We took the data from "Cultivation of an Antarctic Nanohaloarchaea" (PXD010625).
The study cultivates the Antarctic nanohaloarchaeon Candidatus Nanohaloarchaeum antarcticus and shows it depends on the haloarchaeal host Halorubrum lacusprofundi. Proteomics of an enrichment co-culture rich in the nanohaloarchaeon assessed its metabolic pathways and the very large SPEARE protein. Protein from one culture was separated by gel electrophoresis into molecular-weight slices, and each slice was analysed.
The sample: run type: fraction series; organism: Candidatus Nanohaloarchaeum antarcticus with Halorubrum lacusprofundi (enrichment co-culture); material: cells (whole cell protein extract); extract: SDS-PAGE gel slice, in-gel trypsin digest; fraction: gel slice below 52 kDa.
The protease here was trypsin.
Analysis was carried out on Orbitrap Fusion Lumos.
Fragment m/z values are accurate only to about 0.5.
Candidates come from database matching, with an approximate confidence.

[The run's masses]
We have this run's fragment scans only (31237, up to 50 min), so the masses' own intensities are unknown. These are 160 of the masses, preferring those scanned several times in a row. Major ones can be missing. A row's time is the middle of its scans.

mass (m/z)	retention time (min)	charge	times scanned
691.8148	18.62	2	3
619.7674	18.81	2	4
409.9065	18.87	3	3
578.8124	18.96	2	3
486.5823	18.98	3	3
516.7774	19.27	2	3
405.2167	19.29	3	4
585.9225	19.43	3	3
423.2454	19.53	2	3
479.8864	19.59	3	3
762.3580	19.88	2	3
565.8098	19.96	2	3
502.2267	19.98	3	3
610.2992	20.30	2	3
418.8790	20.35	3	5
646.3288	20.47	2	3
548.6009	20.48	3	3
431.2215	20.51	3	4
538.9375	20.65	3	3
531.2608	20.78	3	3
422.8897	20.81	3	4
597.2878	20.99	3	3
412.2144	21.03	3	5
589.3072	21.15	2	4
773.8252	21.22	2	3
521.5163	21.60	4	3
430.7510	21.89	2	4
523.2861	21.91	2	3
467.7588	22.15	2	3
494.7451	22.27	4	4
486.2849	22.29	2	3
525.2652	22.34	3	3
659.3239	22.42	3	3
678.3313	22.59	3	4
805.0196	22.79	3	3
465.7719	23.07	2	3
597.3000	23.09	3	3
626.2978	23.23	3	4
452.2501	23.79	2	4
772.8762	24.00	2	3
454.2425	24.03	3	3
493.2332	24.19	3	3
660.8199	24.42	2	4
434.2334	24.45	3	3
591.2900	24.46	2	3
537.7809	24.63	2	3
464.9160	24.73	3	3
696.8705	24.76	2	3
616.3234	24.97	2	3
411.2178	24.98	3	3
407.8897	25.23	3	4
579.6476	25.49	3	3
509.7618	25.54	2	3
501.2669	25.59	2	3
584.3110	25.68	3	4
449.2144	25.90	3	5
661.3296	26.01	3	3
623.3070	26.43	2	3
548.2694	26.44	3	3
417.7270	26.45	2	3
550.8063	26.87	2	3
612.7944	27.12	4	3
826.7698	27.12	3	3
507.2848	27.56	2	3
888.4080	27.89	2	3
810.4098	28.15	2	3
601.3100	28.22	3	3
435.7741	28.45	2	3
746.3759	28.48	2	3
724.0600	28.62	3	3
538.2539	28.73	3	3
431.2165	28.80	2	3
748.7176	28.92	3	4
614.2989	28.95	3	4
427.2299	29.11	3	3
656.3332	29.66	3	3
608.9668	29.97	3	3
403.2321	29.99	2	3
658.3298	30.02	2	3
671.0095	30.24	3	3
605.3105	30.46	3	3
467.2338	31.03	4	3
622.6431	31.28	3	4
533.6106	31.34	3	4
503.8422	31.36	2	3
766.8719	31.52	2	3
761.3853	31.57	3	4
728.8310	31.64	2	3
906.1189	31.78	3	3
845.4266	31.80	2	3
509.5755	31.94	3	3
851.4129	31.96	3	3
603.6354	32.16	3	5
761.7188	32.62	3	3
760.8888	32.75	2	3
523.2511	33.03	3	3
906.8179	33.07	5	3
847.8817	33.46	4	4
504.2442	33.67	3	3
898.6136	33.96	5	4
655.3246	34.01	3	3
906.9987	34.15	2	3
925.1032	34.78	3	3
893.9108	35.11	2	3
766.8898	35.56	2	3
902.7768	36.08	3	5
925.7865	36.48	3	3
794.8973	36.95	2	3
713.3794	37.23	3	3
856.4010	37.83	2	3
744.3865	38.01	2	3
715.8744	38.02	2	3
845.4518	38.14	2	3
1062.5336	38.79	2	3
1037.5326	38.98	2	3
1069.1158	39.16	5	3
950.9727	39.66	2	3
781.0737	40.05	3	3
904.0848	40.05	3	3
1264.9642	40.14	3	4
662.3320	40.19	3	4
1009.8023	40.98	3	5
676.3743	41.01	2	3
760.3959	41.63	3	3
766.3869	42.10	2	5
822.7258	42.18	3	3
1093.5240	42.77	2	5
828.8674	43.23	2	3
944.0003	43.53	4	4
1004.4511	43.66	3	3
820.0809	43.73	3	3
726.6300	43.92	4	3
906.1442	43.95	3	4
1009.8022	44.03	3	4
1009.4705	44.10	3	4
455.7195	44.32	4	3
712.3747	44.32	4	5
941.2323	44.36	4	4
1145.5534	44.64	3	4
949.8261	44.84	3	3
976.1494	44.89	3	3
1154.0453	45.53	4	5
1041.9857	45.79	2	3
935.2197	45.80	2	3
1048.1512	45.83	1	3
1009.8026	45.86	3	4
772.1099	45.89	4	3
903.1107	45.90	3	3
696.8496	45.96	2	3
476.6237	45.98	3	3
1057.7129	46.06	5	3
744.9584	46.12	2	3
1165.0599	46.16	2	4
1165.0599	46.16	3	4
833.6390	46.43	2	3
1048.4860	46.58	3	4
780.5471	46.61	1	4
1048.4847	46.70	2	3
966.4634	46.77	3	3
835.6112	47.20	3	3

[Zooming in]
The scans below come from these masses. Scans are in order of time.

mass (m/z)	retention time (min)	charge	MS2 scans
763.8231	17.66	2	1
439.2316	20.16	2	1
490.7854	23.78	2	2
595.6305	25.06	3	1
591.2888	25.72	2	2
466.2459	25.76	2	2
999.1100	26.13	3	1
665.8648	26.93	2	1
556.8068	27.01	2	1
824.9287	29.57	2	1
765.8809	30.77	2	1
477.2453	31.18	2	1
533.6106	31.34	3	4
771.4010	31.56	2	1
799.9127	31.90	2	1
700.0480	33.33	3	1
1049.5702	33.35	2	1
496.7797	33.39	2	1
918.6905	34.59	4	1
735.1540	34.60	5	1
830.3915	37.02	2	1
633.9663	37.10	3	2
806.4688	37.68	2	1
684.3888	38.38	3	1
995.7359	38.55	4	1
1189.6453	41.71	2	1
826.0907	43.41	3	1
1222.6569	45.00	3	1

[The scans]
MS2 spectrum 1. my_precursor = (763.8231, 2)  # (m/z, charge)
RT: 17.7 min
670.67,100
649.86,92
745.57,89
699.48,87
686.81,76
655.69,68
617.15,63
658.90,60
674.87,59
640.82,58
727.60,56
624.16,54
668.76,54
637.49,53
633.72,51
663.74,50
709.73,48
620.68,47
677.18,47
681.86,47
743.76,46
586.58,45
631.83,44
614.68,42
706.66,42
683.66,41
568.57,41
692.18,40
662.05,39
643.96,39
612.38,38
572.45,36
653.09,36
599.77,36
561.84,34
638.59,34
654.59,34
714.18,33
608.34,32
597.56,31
Peaks accounted for: no ion series assigned
Best match: no confident match

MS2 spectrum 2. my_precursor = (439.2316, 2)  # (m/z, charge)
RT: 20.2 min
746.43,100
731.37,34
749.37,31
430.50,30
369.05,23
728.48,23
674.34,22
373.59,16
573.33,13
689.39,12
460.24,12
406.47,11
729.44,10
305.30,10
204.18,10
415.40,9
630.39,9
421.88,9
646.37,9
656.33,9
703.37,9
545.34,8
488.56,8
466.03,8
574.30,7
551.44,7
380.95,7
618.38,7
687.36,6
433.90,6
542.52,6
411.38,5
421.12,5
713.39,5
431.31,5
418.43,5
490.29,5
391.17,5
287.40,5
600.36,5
Peaks accounted for:
204.18 y2
305.30 y3
430.50 parent-H2O²⁺
460.24 b4
545.34 a5
573.33 b5
646.37 a6
656.33 b6-H2O
674.34 b6
689.39 y6
703.37 a7
713.39 b7-H2O
728.48 y7-H2O
731.37 b7
746.43 y7
Best match: MGDRITGK
Certainty: confident
Alternative assignments: none close

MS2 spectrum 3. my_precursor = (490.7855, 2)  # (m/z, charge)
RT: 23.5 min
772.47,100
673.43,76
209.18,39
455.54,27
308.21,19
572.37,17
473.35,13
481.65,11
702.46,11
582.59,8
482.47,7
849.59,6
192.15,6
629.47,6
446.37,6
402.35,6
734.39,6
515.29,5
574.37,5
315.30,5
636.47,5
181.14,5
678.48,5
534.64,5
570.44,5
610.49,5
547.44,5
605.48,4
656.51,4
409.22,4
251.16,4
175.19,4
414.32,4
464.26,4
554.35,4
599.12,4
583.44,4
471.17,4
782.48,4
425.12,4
Peaks accounted for:
175.19 y1
181.14 a2
209.18 b2
308.21 b3
402.35 y4
409.22 b4
455.54 y9²⁺
481.65 parent-H2O²⁺
515.29 y5
554.35 y6-H2O
572.37 y6
636.47 b7
656.51 y7-NH3
673.43 y7
772.47 y8
Best match: AHVTGLGVAR
Certainty: confident
Alternative assignments: none close

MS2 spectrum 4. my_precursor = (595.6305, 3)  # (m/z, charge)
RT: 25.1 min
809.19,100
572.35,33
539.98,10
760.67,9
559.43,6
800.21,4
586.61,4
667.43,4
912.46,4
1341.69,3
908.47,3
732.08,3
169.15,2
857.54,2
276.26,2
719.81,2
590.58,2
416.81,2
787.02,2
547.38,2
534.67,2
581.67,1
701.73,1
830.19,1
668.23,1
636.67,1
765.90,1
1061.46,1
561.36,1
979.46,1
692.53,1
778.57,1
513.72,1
Peaks accounted for:
169.15 b2
276.26 y2
539.98 y15³⁺ or b11-NH3²⁺
559.43 y10²⁺
572.35 y16³⁺
667.43 y12²⁺
732.08 y13²⁺
760.67 y14²⁺
800.21 y15-H2O²⁺
809.19 y15²⁺
857.54 y16²⁺
Best match: APPGETDTGRLEVGETR
Certainty: confident
Alternative assignments: none close

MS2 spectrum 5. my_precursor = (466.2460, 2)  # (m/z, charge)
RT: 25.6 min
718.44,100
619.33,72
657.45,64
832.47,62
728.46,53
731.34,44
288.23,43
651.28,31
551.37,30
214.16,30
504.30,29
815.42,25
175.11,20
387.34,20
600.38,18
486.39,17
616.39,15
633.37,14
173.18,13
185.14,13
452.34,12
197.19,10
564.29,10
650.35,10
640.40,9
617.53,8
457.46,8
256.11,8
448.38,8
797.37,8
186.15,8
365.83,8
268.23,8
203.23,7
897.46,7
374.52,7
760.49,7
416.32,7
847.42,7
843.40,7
Peaks accounted for:
175.11 y1
197.19 b2-NH3
214.16 b2
288.23 y2
457.46 parent-H2O²⁺
504.30 y4
619.33 y5
718.44 y6
815.42 y7-NH3
832.47 y7
Best match: VNVDTDLR
Certainty: confident
Alternative assignments: none close

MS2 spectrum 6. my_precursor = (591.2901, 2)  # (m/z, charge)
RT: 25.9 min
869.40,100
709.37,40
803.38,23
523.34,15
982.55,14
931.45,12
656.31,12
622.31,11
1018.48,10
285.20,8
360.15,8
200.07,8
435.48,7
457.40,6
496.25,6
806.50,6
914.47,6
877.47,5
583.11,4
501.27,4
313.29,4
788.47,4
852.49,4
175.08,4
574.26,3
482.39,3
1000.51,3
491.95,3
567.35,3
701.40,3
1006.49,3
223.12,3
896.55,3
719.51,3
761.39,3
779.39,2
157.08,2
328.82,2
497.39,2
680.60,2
Peaks accounted for:
157.08 y1-H2O
175.08 y1
200.07 b3
285.20 a4
313.29 b4
360.15 y3
491.95 y8²⁺
523.34 y4
622.31 y5
709.37 y6
869.40 y7
982.55 y8
Best match: AGAIC(+57.02)SVYANR
Certainty: confident
Alternative assignments: none close

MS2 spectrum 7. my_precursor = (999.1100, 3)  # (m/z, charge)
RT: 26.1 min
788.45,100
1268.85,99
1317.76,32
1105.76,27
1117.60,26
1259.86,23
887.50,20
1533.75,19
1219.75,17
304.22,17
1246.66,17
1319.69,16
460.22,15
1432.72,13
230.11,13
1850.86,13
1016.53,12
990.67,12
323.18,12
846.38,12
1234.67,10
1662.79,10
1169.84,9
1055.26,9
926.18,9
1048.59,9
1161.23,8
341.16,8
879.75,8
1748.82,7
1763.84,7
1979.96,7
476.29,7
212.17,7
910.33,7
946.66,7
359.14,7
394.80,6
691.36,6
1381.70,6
Peaks accounted for:
304.22 y2
341.16 b3-H2O
359.14 b3
394.80 y7²⁺
460.22 b4
476.29 y4
691.36 y6
788.45 y7
846.38 y23³⁺
879.75 y24³⁺
887.50 y8 or b8
926.18 y17²⁺
990.67 y18²⁺ or b18²⁺
1016.53 y9 or b9
1055.26 y19²⁺ or b19²⁺
1105.76 y20²⁺
1117.60 y10
1169.84 y21²⁺
1246.66 y11
1259.86 y23-H2O²⁺
1268.85 y23²⁺
1317.76 y12
1432.72 y13
1533.75 y14
1662.79 y15
1763.84 y16
1850.86 y17
Best match: (+42.01)-STQTPTQTEESTETDAETEVPSKGDER
Certainty: confident
Alternative assignments: none close

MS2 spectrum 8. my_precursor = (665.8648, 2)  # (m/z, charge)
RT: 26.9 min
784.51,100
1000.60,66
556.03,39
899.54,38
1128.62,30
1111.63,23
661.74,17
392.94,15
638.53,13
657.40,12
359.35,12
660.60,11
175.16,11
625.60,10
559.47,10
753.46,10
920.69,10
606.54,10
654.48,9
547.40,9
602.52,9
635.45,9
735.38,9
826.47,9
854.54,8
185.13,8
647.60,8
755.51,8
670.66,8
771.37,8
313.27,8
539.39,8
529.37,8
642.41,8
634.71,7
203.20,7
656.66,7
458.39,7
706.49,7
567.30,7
Peaks accounted for:
175.16 a2
185.13 b2-H2O
203.20 b2
313.27 b3-H2O
359.35 y3
392.94 y7²⁺
458.39 y4
529.37 b5-H2O
547.40 b5
556.03 y10-H2O²⁺
559.47 y5
606.54 y11-H2O²⁺
784.51 y7
899.54 y8
1000.60 y9
1111.63 y10-NH3
1128.62 y10
Best match: TTQTDPQTVLVK
Certainty: confident
Alternative assignments: none close

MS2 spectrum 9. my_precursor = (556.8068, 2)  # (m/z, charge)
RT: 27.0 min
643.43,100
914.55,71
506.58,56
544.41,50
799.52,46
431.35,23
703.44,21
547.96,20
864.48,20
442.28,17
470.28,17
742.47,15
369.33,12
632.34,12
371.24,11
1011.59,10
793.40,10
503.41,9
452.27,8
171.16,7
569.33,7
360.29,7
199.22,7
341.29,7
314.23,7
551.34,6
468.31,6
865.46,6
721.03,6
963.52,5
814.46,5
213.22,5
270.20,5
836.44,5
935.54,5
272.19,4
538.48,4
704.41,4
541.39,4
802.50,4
Peaks accounted for:
171.16 a2
199.22 b2
272.19 y2-NH3
314.23 b3
360.29 y3
371.24 b4
431.35 y4
442.28 a5
452.27 b5-H2O
470.28 b5
506.58 y10²⁺
541.39 a6
544.41 y5
547.96 parent-H2O²⁺
551.34 b6-H2O
569.33 b6
643.43 y6
742.47 y7
799.52 y8
914.55 y9
1011.59 y10
Best match: TPDGVVLAANR
Certainty: confident
Alternative assignments: none close

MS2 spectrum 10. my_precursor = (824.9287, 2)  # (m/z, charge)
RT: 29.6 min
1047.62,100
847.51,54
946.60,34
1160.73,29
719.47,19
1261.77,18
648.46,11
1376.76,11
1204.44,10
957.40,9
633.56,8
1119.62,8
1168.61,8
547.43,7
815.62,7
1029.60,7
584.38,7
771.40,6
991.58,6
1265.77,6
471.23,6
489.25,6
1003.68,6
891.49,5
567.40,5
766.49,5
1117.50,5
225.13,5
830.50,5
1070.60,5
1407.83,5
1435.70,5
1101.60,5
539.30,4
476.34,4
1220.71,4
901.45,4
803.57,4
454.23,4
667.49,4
Peaks accounted for:
471.23 b5-H2O
476.34 y4
489.25 b5
547.43 y5
584.38 b6-H2O
648.46 y6
719.47 y7
830.50 y8-NH3
847.51 y8
946.60 y9
1029.60 y10-H2O
1047.62 y10
1160.73 y11
1261.77 y12
1376.76 y13
Best match: GNTDTITVQATATSLR
Certainty: confident
Alternative assignments: none close

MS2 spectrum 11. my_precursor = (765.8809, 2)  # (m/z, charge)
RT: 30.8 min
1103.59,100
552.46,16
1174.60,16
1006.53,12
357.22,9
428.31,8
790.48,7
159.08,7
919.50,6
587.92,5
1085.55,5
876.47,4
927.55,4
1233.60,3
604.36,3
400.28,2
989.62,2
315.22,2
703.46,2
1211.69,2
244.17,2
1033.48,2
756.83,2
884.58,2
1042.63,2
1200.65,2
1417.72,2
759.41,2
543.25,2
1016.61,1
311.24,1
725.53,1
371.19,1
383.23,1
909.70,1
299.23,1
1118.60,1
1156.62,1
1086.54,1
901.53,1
Peaks accounted for:
159.08 imm(W)
357.22 b3
400.28 a4
428.31 b4
552.46 y10²⁺
587.92 y11²⁺
604.36 y5
703.46 y6
790.48 y7
901.53 y8-H2O
919.50 y8
927.55 b9
989.62 y9-NH3
1006.53 y9
1085.55 y10-H2O
1103.59 y10
1156.62 y11-H2O
1174.60 y11
Best match: LGWAPSESVNESVR
Certainty: confident
Alternative assignments: none close

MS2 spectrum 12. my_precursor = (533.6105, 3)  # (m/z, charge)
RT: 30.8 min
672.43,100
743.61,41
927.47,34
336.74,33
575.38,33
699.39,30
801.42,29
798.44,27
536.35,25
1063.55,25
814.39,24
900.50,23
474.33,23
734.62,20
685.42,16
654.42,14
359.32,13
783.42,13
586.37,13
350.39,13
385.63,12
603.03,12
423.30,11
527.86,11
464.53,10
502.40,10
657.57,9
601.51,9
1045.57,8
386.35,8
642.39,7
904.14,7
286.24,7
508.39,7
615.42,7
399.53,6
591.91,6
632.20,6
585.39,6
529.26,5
Peaks accounted for:
286.24 b2
336.74 y6²⁺
350.39 b5²⁺
359.32 y3
464.53 b7²⁺
474.33 y4
508.39 a4
527.86 parent-H2O³⁺
536.35 b4
575.38 y5
591.91 y10-H2O²⁺
654.42 y6-H2O
657.57 y11²⁺
672.43 y6
699.39 b5
734.62 y12-H2O²⁺
743.61 y12²⁺
783.42 y7-H2O
798.44 b6
801.42 y7
900.50 y8
927.47 b7
1045.57 y9-H2O
1063.55 y9
Best match: ID(+57.02)IHYVEPTDALR
Certainty: tentative
Alternative assignments: IDIH(+57.02)YVEPTDALR - doubtful; (+57.02)-IDIHYVEPTDALR - doubtful
The fragments leave the site open.

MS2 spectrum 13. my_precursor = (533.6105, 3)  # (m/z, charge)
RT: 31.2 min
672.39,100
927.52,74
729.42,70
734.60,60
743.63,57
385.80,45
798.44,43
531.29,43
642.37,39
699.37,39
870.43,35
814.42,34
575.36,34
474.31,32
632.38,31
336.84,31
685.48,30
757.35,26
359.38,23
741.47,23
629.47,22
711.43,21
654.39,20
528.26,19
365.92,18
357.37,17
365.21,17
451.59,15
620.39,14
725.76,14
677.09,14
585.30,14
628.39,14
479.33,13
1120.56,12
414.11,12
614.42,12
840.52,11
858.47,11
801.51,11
Peaks accounted for:
359.38 y3
365.21 y6²⁺
479.33 b4 or y8²⁺
531.29 y4
614.42 y5-H2O or a5
620.39 y10-H2O²⁺
629.47 y10²⁺
632.38 y5
642.37 b5
677.09 y11-H2O²⁺
711.43 y6-H2O
729.42 y6
741.47 b6
743.63 y12²⁺
858.47 y7
870.43 b7
1120.56 y9
Best match: IDIHYVEPTD(+57.02)ALR
Certainty: leaning
Alternative assignments: IDIHYVE(+57.02)PTDALR - doubtful
The fragments leave the site open.

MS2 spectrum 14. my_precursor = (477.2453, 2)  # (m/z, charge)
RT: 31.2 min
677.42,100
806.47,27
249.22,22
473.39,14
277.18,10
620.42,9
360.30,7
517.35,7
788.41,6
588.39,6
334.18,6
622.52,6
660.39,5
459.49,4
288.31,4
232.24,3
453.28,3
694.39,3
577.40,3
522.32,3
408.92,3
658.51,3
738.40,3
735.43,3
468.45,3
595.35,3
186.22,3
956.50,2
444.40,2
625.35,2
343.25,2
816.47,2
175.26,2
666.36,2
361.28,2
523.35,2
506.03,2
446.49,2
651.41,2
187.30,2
Peaks accounted for:
175.26 y1
232.24 y2
249.22 a2
277.18 b2
334.18 b3
343.25 y3-NH3
360.30 y3
361.28 y3 13C
453.28 a4
468.45 parent-H2O²⁺
473.39 y4
620.42 y5
660.39 y6-NH3
677.42 y6
694.39 a6
788.41 y7-H2O
806.47 y7
Best match: FEGFLQGR
Certainty: confident
Alternative assignments: none close

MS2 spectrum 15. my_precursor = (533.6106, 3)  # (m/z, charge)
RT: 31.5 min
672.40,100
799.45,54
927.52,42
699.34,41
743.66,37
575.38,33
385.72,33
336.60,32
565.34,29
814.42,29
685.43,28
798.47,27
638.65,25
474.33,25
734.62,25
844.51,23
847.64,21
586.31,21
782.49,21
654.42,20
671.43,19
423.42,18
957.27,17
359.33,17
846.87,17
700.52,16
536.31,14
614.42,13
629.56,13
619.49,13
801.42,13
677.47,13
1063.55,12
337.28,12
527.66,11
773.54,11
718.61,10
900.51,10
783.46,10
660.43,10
Peaks accounted for:
336.60 y6²⁺
359.33 y3
474.33 y4
527.66 parent-H2O³⁺
536.31 b4
575.38 y5
629.56 y10²⁺
654.42 y6-H2O
671.43 a5
672.40 y6
699.34 b5
700.52 b5 13C
734.62 y12-H2O²⁺
743.66 y12²⁺
798.47 b6
801.42 y7
900.51 y8
927.52 b7
1063.55 y9
Best match: IDIH(+57.02)YVEPTDALR
Certainty: leaning
Alternative assignments: none close

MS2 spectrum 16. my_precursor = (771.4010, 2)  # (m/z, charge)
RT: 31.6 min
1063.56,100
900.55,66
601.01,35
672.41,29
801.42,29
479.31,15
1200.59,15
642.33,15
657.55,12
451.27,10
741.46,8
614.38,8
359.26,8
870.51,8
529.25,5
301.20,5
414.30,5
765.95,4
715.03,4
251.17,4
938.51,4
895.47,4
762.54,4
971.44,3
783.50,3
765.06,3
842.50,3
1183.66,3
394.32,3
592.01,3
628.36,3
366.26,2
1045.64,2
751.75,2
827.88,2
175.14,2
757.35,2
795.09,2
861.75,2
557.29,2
Peaks accounted for:
175.14 y1
359.26 y3
451.27 a4
479.31 b4
557.29 y5-H2O
601.01 y10²⁺
614.38 a5
642.33 b5
657.55 y11²⁺
672.41 y6
715.03 y12²⁺
741.46 b6
762.54 parent-H2O²⁺
783.50 y7-H2O
801.42 y7
842.50 a7
870.51 b7
900.55 y8
1045.64 y9-H2O
1063.56 y9
1200.59 y10
Best match: IDIHYVEPTDALR
Certainty: confident
Alternative assignments: none close

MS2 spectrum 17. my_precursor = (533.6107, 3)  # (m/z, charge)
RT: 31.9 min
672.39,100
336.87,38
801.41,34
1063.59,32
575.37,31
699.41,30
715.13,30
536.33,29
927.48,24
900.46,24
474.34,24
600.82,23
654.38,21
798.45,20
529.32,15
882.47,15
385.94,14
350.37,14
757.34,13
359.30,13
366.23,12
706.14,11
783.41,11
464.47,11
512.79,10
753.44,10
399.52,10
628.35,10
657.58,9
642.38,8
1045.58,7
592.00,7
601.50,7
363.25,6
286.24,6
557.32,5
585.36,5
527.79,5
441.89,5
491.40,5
Relative to scan 16, this peptide measures about 57.02 Da heavier. Recurring here: scan 16's y3, y6, y7, y8, y9, y10²⁺, y11²⁺ and y12²⁺. Moved by the same mass: scan 16's b4 to 536.33, b5 to 699.41, b6 to 798.45, b7 to 927.48.
Peaks accounted for:
286.24 b2
336.87 y6²⁺
350.37 b5²⁺
359.30 y3
441.89 y8-H2O²⁺
464.47 b7²⁺
474.34 y4
512.79 b8²⁺
527.79 parent-H2O³⁺
536.33 b4
557.32 y5-H2O
575.37 y5
592.00 y10-H2O²⁺
600.82 y10²⁺
654.38 y6-H2O
657.58 y11²⁺
672.39 y6
699.41 b5
706.14 y12-H2O²⁺
715.13 y12²⁺
783.41 y7-H2O
798.45 b6
801.41 y7
882.47 y8-H2O
900.46 y8
927.48 b7
1045.58 y9-H2O
1063.59 y9
Best match: (+57.02)-IDIHYVEPTDALR
Certainty: leaning
Alternative assignments: ID(+57.02)IHYVEPTDALR - doubtful
The fragments leave the site open.

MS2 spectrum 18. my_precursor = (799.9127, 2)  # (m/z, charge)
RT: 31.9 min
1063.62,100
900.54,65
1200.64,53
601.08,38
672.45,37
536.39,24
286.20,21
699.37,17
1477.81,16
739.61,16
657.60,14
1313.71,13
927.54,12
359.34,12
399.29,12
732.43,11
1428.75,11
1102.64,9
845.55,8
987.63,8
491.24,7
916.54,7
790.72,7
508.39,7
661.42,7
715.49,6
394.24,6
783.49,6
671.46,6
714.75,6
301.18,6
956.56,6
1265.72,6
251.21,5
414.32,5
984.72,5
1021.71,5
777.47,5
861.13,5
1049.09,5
Compared with scan 16, the neutral mass is about 57.02 Da heavier. The peaks in common include that scan's y3, y6, y8, y9, y10, y10²⁺ and y11²⁺. Moved by the same mass: scan 16's b4 to 536.39, b5 to 699.37, b7 to 927.54.
Peaks accounted for:
286.20 b2
359.34 y3
399.29 b3
508.39 a4
536.39 b4
601.08 y10²⁺
657.60 y11²⁺
671.46 a5
672.45 y6
699.37 b5
783.49 y7-H2O
900.54 y8
927.54 b7
1063.62 y9
1200.64 y10
1313.71 y11
1428.75 y12
Best match: (+57.02)-IDIHYVEPTDALR
Certainty: fairly confident
Alternative assignments: none close

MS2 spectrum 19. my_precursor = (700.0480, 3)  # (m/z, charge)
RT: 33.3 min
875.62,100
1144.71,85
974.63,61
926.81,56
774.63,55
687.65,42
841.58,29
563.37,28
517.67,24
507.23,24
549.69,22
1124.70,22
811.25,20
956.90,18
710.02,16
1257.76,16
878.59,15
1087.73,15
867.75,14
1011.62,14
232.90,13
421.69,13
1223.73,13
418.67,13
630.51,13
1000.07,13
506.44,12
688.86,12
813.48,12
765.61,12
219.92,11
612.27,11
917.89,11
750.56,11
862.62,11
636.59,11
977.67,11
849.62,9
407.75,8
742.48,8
Peaks accounted for:
517.67 y5
630.51 y6
687.65 y7
774.63 y8
862.62 y17²⁺
867.75 b17-H2O²⁺
875.62 y9
917.89 y18-H2O²⁺
926.81 y18²⁺
1000.07 y19²⁺
1223.73 b11
Best match: VFKVD(+14.02)EHLGIATSGLVADGR
Certainty: doubtful
Alternative assignments: VFKVDE(+14.02)HLGIATSGLVADGR - doubtful
The fragments leave the site open.

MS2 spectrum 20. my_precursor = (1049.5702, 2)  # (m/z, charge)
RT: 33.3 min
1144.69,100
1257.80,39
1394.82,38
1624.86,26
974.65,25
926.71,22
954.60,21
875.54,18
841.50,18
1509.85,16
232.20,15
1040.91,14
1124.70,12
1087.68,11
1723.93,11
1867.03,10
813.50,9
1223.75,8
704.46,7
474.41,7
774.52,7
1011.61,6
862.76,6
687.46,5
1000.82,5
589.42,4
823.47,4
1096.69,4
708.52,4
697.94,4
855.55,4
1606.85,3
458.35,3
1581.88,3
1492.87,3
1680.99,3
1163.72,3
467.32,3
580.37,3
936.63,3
Peaks accounted for:
232.20 y2
474.41 b4
589.42 b5
687.46 y7
704.46 a6
774.52 y8
841.50 a7
862.76 y17²⁺
875.54 y9
926.71 y18²⁺
954.60 a8
1011.61 a9
1040.91 parent-H2O²⁺
1124.70 a10
1223.75 b11
1394.82 b13-NH3
1492.87 y15-NH3
1509.85 y15
1581.88 b15
1606.85 y16-H2O
1624.86 y16
1680.99 b16
1723.93 y17
1867.03 b18
Best match: VFKVDE(+14.02)HLGIATSGLVADGR
Certainty: tentative
Alternative assignments: VFKVD(+14.02)EHLGIATSGLVADGR - doubtful
The fragments leave the site open.

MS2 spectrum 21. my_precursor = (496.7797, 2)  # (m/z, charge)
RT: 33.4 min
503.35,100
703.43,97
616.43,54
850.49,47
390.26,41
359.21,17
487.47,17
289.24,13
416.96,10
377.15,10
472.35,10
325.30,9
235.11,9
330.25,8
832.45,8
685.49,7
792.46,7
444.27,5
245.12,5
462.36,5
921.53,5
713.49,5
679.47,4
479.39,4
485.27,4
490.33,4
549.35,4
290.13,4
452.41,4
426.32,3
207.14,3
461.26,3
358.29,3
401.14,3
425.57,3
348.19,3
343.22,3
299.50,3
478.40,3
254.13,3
Peaks accounted for:
289.24 y3
290.13 b3
359.21 b4-H2O
377.15 b4
390.26 y4
416.96 y8-H2O²⁺
461.26 y9²⁺
462.36 a5
472.35 b5-H2O
485.27 y5-H2O
490.33 b5
503.35 y5
616.43 y6
685.49 y7-H2O
703.43 y7
832.45 y8-H2O
850.49 y8
921.53 y9
Best match: AAFSILTGGR
Certainty: confident
Alternative assignments: none close

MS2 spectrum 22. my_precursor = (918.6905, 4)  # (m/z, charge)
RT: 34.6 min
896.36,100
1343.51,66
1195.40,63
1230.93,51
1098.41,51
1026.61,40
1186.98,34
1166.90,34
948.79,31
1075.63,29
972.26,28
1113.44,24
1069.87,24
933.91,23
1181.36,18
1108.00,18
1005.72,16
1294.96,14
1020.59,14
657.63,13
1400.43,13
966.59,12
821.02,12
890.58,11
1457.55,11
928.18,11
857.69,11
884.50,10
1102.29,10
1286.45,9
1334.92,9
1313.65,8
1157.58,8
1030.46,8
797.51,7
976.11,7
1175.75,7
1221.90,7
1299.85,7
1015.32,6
Peaks accounted for:
657.63 y10²⁺
797.51 y20³⁺
821.02 y21³⁺
933.91 y24³⁺
948.79 y15²⁺
1026.61 y26³⁺
1069.87 y17²⁺
1098.41 y18²⁺
1157.58 y9
1166.90 y19²⁺ or b30³⁺
1186.98 y30³⁺
1195.40 y20²⁺
1230.93 y21²⁺
1294.96 y22²⁺
1313.65 y10
1343.51 y23²⁺
1400.43 y24²⁺
1457.55 y25²⁺
Best match: IGYDFYNNPQAGHGELPKELDREYLETAFER
Certainty: confident
Alternative assignments: none close

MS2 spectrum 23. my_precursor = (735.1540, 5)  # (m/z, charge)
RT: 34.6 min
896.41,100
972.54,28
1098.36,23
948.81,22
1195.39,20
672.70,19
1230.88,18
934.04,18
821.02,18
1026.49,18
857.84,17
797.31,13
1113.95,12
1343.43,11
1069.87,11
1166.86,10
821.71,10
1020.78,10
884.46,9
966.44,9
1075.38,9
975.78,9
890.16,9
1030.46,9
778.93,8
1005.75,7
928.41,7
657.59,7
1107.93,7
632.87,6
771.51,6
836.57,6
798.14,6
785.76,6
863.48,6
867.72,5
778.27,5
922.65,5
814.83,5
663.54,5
The same neutral mass as scan 22, at another charge and at about the same time. Recurring here: scan 22's y17²⁺, y18²⁺, y20³⁺, y21²⁺, y21³⁺, y23²⁺, y24³⁺ and y26³⁺.
Peaks accounted for:
632.87 y15³⁺
657.59 y10²⁺
771.51 y12²⁺
778.27 y19³⁺
797.31 y20³⁺
821.02 y21³⁺
934.04 y24³⁺
948.81 y15²⁺
1026.49 y26³⁺
1069.87 y17²⁺
1075.38 y27³⁺
1098.36 y18²⁺
1166.86 y19²⁺ or b30³⁺
1195.39 y20²⁺ or b10-NH3
1230.88 y21²⁺
1343.43 y23²⁺
Best match: IGYDFYNNPQAGHGELPKELDREYLETAFER
Certainty: fairly confident
Alternative assignments: none close

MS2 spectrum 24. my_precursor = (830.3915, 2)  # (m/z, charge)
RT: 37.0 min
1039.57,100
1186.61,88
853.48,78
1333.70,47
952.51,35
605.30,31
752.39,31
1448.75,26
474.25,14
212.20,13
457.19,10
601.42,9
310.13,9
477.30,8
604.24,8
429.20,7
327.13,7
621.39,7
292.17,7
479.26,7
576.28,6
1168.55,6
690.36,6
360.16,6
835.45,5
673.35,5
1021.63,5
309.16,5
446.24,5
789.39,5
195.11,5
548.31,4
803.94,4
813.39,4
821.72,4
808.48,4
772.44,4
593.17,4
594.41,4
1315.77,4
Peaks accounted for:
195.11 b2-NH3
212.20 b2
309.16 b3-H2O
310.13 b3-NH3
327.13 b3
446.24 a4
457.19 b4-NH3
474.25 b4
477.30 y5
548.31 y6
593.17 a5
604.24 b5-NH3
605.30 y7
621.39 b5
690.36 b6-H2O
752.39 y8
789.39 b7-H2O
835.45 y9-H2O
853.48 y9
952.51 y10
1021.63 y11-H2O
1039.57 y11
1168.55 y12-H2O
1186.61 y12
1315.77 y13-H2O
1333.70 y13
1448.75 y14
Best match: NPDFFSVTFGAGGSTR
Certainty: confident
Alternative assignments: none close

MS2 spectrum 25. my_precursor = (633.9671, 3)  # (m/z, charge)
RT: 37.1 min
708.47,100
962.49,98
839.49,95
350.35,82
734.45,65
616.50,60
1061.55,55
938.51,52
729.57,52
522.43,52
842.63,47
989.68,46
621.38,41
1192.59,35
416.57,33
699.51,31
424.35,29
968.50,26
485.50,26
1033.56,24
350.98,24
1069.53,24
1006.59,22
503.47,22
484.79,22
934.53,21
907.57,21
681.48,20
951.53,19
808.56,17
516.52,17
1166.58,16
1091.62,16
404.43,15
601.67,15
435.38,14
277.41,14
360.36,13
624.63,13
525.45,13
Peaks accounted for:
416.57 b7²⁺
435.38 y3
522.43 y4
621.38 b5
708.47 y5
734.45 b6
839.49 y6
938.51 y7
962.49 b8
1061.55 b9
1069.53 y8
1166.58 y9
1192.59 b10
Best match: GREYDLPMVMWSYPR
Certainty: confident
Alternative assignments: none close

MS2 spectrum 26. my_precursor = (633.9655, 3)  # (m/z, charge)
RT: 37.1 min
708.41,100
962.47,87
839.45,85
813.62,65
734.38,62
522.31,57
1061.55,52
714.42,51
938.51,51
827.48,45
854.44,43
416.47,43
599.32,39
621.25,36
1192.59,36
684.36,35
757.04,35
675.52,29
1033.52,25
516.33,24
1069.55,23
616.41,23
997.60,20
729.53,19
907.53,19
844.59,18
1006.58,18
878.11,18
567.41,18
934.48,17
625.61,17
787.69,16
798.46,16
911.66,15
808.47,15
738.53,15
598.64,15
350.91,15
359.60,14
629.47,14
The same precursor as scan 25 and at about the same time. The peaks in common include that scan's b8, b9, b10, y4, y5, y6, y7 and y8.
Peaks accounted for:
416.47 b7²⁺
522.31 y4
621.25 b5
708.41 y5
734.38 b6
839.45 y6
854.44 b14-H2O²⁺
938.51 y7
962.47 b8
1061.55 b9
1069.55 y8
1192.59 b10
Best match: GREYDLPMVMWSYPR
Certainty: confident
Alternative assignments: none close

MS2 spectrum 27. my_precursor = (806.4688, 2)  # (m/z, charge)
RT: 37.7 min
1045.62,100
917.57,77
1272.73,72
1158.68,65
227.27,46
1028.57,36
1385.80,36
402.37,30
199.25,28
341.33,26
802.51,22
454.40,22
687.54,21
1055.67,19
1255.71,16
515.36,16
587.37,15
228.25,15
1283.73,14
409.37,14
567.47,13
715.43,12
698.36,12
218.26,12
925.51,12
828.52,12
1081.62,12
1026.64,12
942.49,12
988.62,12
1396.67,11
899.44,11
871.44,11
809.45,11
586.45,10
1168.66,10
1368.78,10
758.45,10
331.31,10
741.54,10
Peaks accounted for:
199.25 a2
218.26 y2
227.27 b2
331.31 y3
402.37 y4
454.40 b4
515.36 y5
567.47 b5
586.45 y6
687.54 y7
802.51 y8
917.57 y9
925.51 b8
1026.64 b9
1028.57 y10-NH3
1045.62 y10
1158.68 y11
1255.71 y12-NH3
1272.73 y12
1368.78 y13-NH3
1385.80 y13
Best match: LLLNLQDDTAIAIAK
Certainty: confident
Alternative assignments: none close

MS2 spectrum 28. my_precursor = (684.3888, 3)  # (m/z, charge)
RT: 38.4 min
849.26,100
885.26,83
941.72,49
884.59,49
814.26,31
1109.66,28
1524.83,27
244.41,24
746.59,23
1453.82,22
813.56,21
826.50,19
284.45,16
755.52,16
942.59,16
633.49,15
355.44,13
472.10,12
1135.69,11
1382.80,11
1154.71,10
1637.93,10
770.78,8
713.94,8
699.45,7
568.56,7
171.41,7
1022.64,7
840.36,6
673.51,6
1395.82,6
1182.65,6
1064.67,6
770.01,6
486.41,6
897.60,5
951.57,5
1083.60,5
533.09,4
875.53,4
Peaks accounted for:
171.41 b2
244.41 y2
284.45 b3
355.44 b4
472.10 y8²⁺
486.41 y4
633.49 y5
746.59 y6
770.01 y13²⁺
813.56 y14²⁺
849.26 y15²⁺
875.53 y16-H2O²⁺
884.59 y16²⁺
897.60 b9
1109.66 b11
1154.71 y10
Best match: GLLAASIRDPDPVIFLEPK
Certainty: confident
Alternative assignments: none close

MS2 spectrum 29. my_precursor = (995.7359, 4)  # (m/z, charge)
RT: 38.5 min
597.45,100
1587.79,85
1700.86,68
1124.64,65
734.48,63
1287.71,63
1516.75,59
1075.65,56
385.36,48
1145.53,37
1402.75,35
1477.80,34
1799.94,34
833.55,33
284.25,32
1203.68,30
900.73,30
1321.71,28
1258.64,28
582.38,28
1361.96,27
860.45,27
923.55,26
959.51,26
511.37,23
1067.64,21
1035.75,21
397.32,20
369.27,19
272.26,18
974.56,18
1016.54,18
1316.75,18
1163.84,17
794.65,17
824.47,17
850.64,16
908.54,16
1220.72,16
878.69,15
Peaks accounted for:
272.26 y2
385.36 y3
597.45 y5
734.48 y6
794.65 y14²⁺
833.55 y7
860.45 b8
900.73 y16²⁺
908.54 y26³⁺
959.51 b9
1016.54 b10
1035.75 y19²⁺
1067.64 y9
1124.64 y10
1145.53 b11
1163.84 y22²⁺
1258.64 b12
1287.71 y11
1361.96 y26²⁺
1402.75 y12
1516.75 y13
1587.79 y14
1700.86 y15
1799.94 y16
Best match: IAEAADC(+57.02)EVGELPGEINAAGNVVLANDYGAYVHPDLPR
Certainty: confident
Alternative assignments: none close

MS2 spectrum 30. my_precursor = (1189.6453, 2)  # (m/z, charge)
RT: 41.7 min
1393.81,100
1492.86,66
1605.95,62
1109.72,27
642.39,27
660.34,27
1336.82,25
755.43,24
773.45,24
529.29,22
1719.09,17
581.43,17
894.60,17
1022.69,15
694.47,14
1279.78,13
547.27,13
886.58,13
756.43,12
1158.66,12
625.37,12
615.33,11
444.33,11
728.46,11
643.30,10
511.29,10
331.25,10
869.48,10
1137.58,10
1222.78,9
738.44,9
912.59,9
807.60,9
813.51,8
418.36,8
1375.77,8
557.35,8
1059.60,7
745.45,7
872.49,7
Peaks accounted for:
331.25 b3
418.36 y4
529.29 b5-H2O
547.27 b5
581.43 y5
642.39 b6-H2O
660.34 b6
694.47 y6
745.45 a7
755.43 b7-H2O
773.45 b7
807.60 y7
869.48 b8-NH3
886.58 b8
894.60 y8
1022.69 y10
1109.72 y11
1222.78 y12
1279.78 y13
1336.82 y14
1375.77 y15-H2O
1393.81 y15
1492.86 y16
1605.95 y17
1719.09 y18
Best match: SENTDLIIVGGGISGASLLYTVAK
Certainty: confident
Alternative assignments: none close

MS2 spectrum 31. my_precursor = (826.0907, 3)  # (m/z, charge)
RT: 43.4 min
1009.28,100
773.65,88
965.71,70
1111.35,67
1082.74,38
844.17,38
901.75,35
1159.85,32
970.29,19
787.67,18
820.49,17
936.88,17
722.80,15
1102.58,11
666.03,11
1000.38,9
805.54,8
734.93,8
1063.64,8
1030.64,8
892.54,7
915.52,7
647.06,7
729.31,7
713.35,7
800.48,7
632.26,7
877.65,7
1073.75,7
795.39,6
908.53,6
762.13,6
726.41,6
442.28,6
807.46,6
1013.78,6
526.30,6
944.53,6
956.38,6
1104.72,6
Peaks accounted for:
442.28 b5-H2O
666.03 y12²⁺
722.80 y13²⁺
773.65 y22³⁺
787.67 y14²⁺
820.49 parent-H2O³⁺
844.17 y15²⁺
901.75 y16²⁺
936.88 y17²⁺
965.71 y18²⁺
1000.38 y19-H2O²⁺ or y19-NH3²⁺
1009.28 y19²⁺
1082.74 y20²⁺
1111.35 y21²⁺
1159.85 y22²⁺
Best match: GTPGFSGADLENLVNEAALFAARR
Certainty: fairly confident
Alternative assignments: none close

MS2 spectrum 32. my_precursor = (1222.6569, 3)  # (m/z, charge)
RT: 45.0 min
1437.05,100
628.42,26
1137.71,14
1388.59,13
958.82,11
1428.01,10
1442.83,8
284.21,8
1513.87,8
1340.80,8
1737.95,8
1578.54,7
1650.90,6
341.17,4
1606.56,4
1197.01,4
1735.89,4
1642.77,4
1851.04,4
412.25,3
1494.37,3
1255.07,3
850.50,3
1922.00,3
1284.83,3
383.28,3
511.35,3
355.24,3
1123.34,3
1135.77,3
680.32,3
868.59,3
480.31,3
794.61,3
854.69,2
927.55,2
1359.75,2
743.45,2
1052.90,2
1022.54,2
Peaks accounted for:
284.21 b3
355.24 a4
383.28 b4
511.35 b6
628.42 y6
743.45 y7
794.61 b9
927.55 y9
1022.54 y10-H2O
1137.71 y11
1284.83 y12
1388.59 y28²⁺
1428.01 y29-H2O²⁺
1437.05 y29²⁺
1442.83 y14
1494.37 y30²⁺
1513.87 y15
1578.54 y32²⁺
1650.90 y16
1737.95 y17
1851.04 y18
1922.00 y19
Best match: GLIVAGPADPPGLDAEAVTALSHATGFPILADPLSGVR
Certainty: confident
Alternative assignments: none close

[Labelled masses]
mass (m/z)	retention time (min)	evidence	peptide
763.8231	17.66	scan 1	unlabelled
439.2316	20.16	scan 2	MGDRITGK
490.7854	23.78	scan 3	AHVTGLGVAR
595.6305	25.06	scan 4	APPGETDTGRLEVGETR
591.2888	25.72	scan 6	AGAIC(+57.02)SVYANR
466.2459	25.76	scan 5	VNVDTDLR
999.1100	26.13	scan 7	(+42.01)-STQTPTQTEESTETDAETEVPSKGDER
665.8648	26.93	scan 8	TTQTDPQTVLVK
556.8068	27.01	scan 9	TPDGVVLAANR
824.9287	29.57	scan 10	GNTDTITVQATATSLR
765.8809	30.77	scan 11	LGWAPSESVNESVR
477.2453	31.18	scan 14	FEGFLQGR
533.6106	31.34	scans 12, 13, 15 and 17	IDIH(+57.02)YVEPTDALR (uncertain)
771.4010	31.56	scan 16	IDIHYVEPTDALR
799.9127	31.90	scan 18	(+57.02)-IDIHYVEPTDALR
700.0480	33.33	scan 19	VFKVD(+14.02)EHLGIATSGLVADGR (only a guess)
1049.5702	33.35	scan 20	VFKVDE(+14.02)HLGIATSGLVADGR (only a guess)
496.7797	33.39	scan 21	AAFSILTGGR
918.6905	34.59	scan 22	IGYDFYNNPQAGHGELPKELDREYLETAFER
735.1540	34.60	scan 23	IGYDFYNNPQAGHGELPKELDREYLETAFER
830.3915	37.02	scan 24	NPDFFSVTFGAGGSTR
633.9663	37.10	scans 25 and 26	GREYDLPMVMWSYPR
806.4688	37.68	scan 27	LLLNLQDDTAIAIAK
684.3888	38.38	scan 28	GLLAASIRDPDPVIFLEPK
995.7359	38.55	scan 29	IAEAADC(+57.02)EVGELPGEINAAGNVVLANDYGAYVHPDLPR
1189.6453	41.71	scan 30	SENTDLIIVGGGISGASLLYTVAK
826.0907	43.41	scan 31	GTPGFSGADLENLVNEAALFAARR
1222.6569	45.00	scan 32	GLIVAGPADPPGLDAEAVTALSHATGFPILADPLSGVR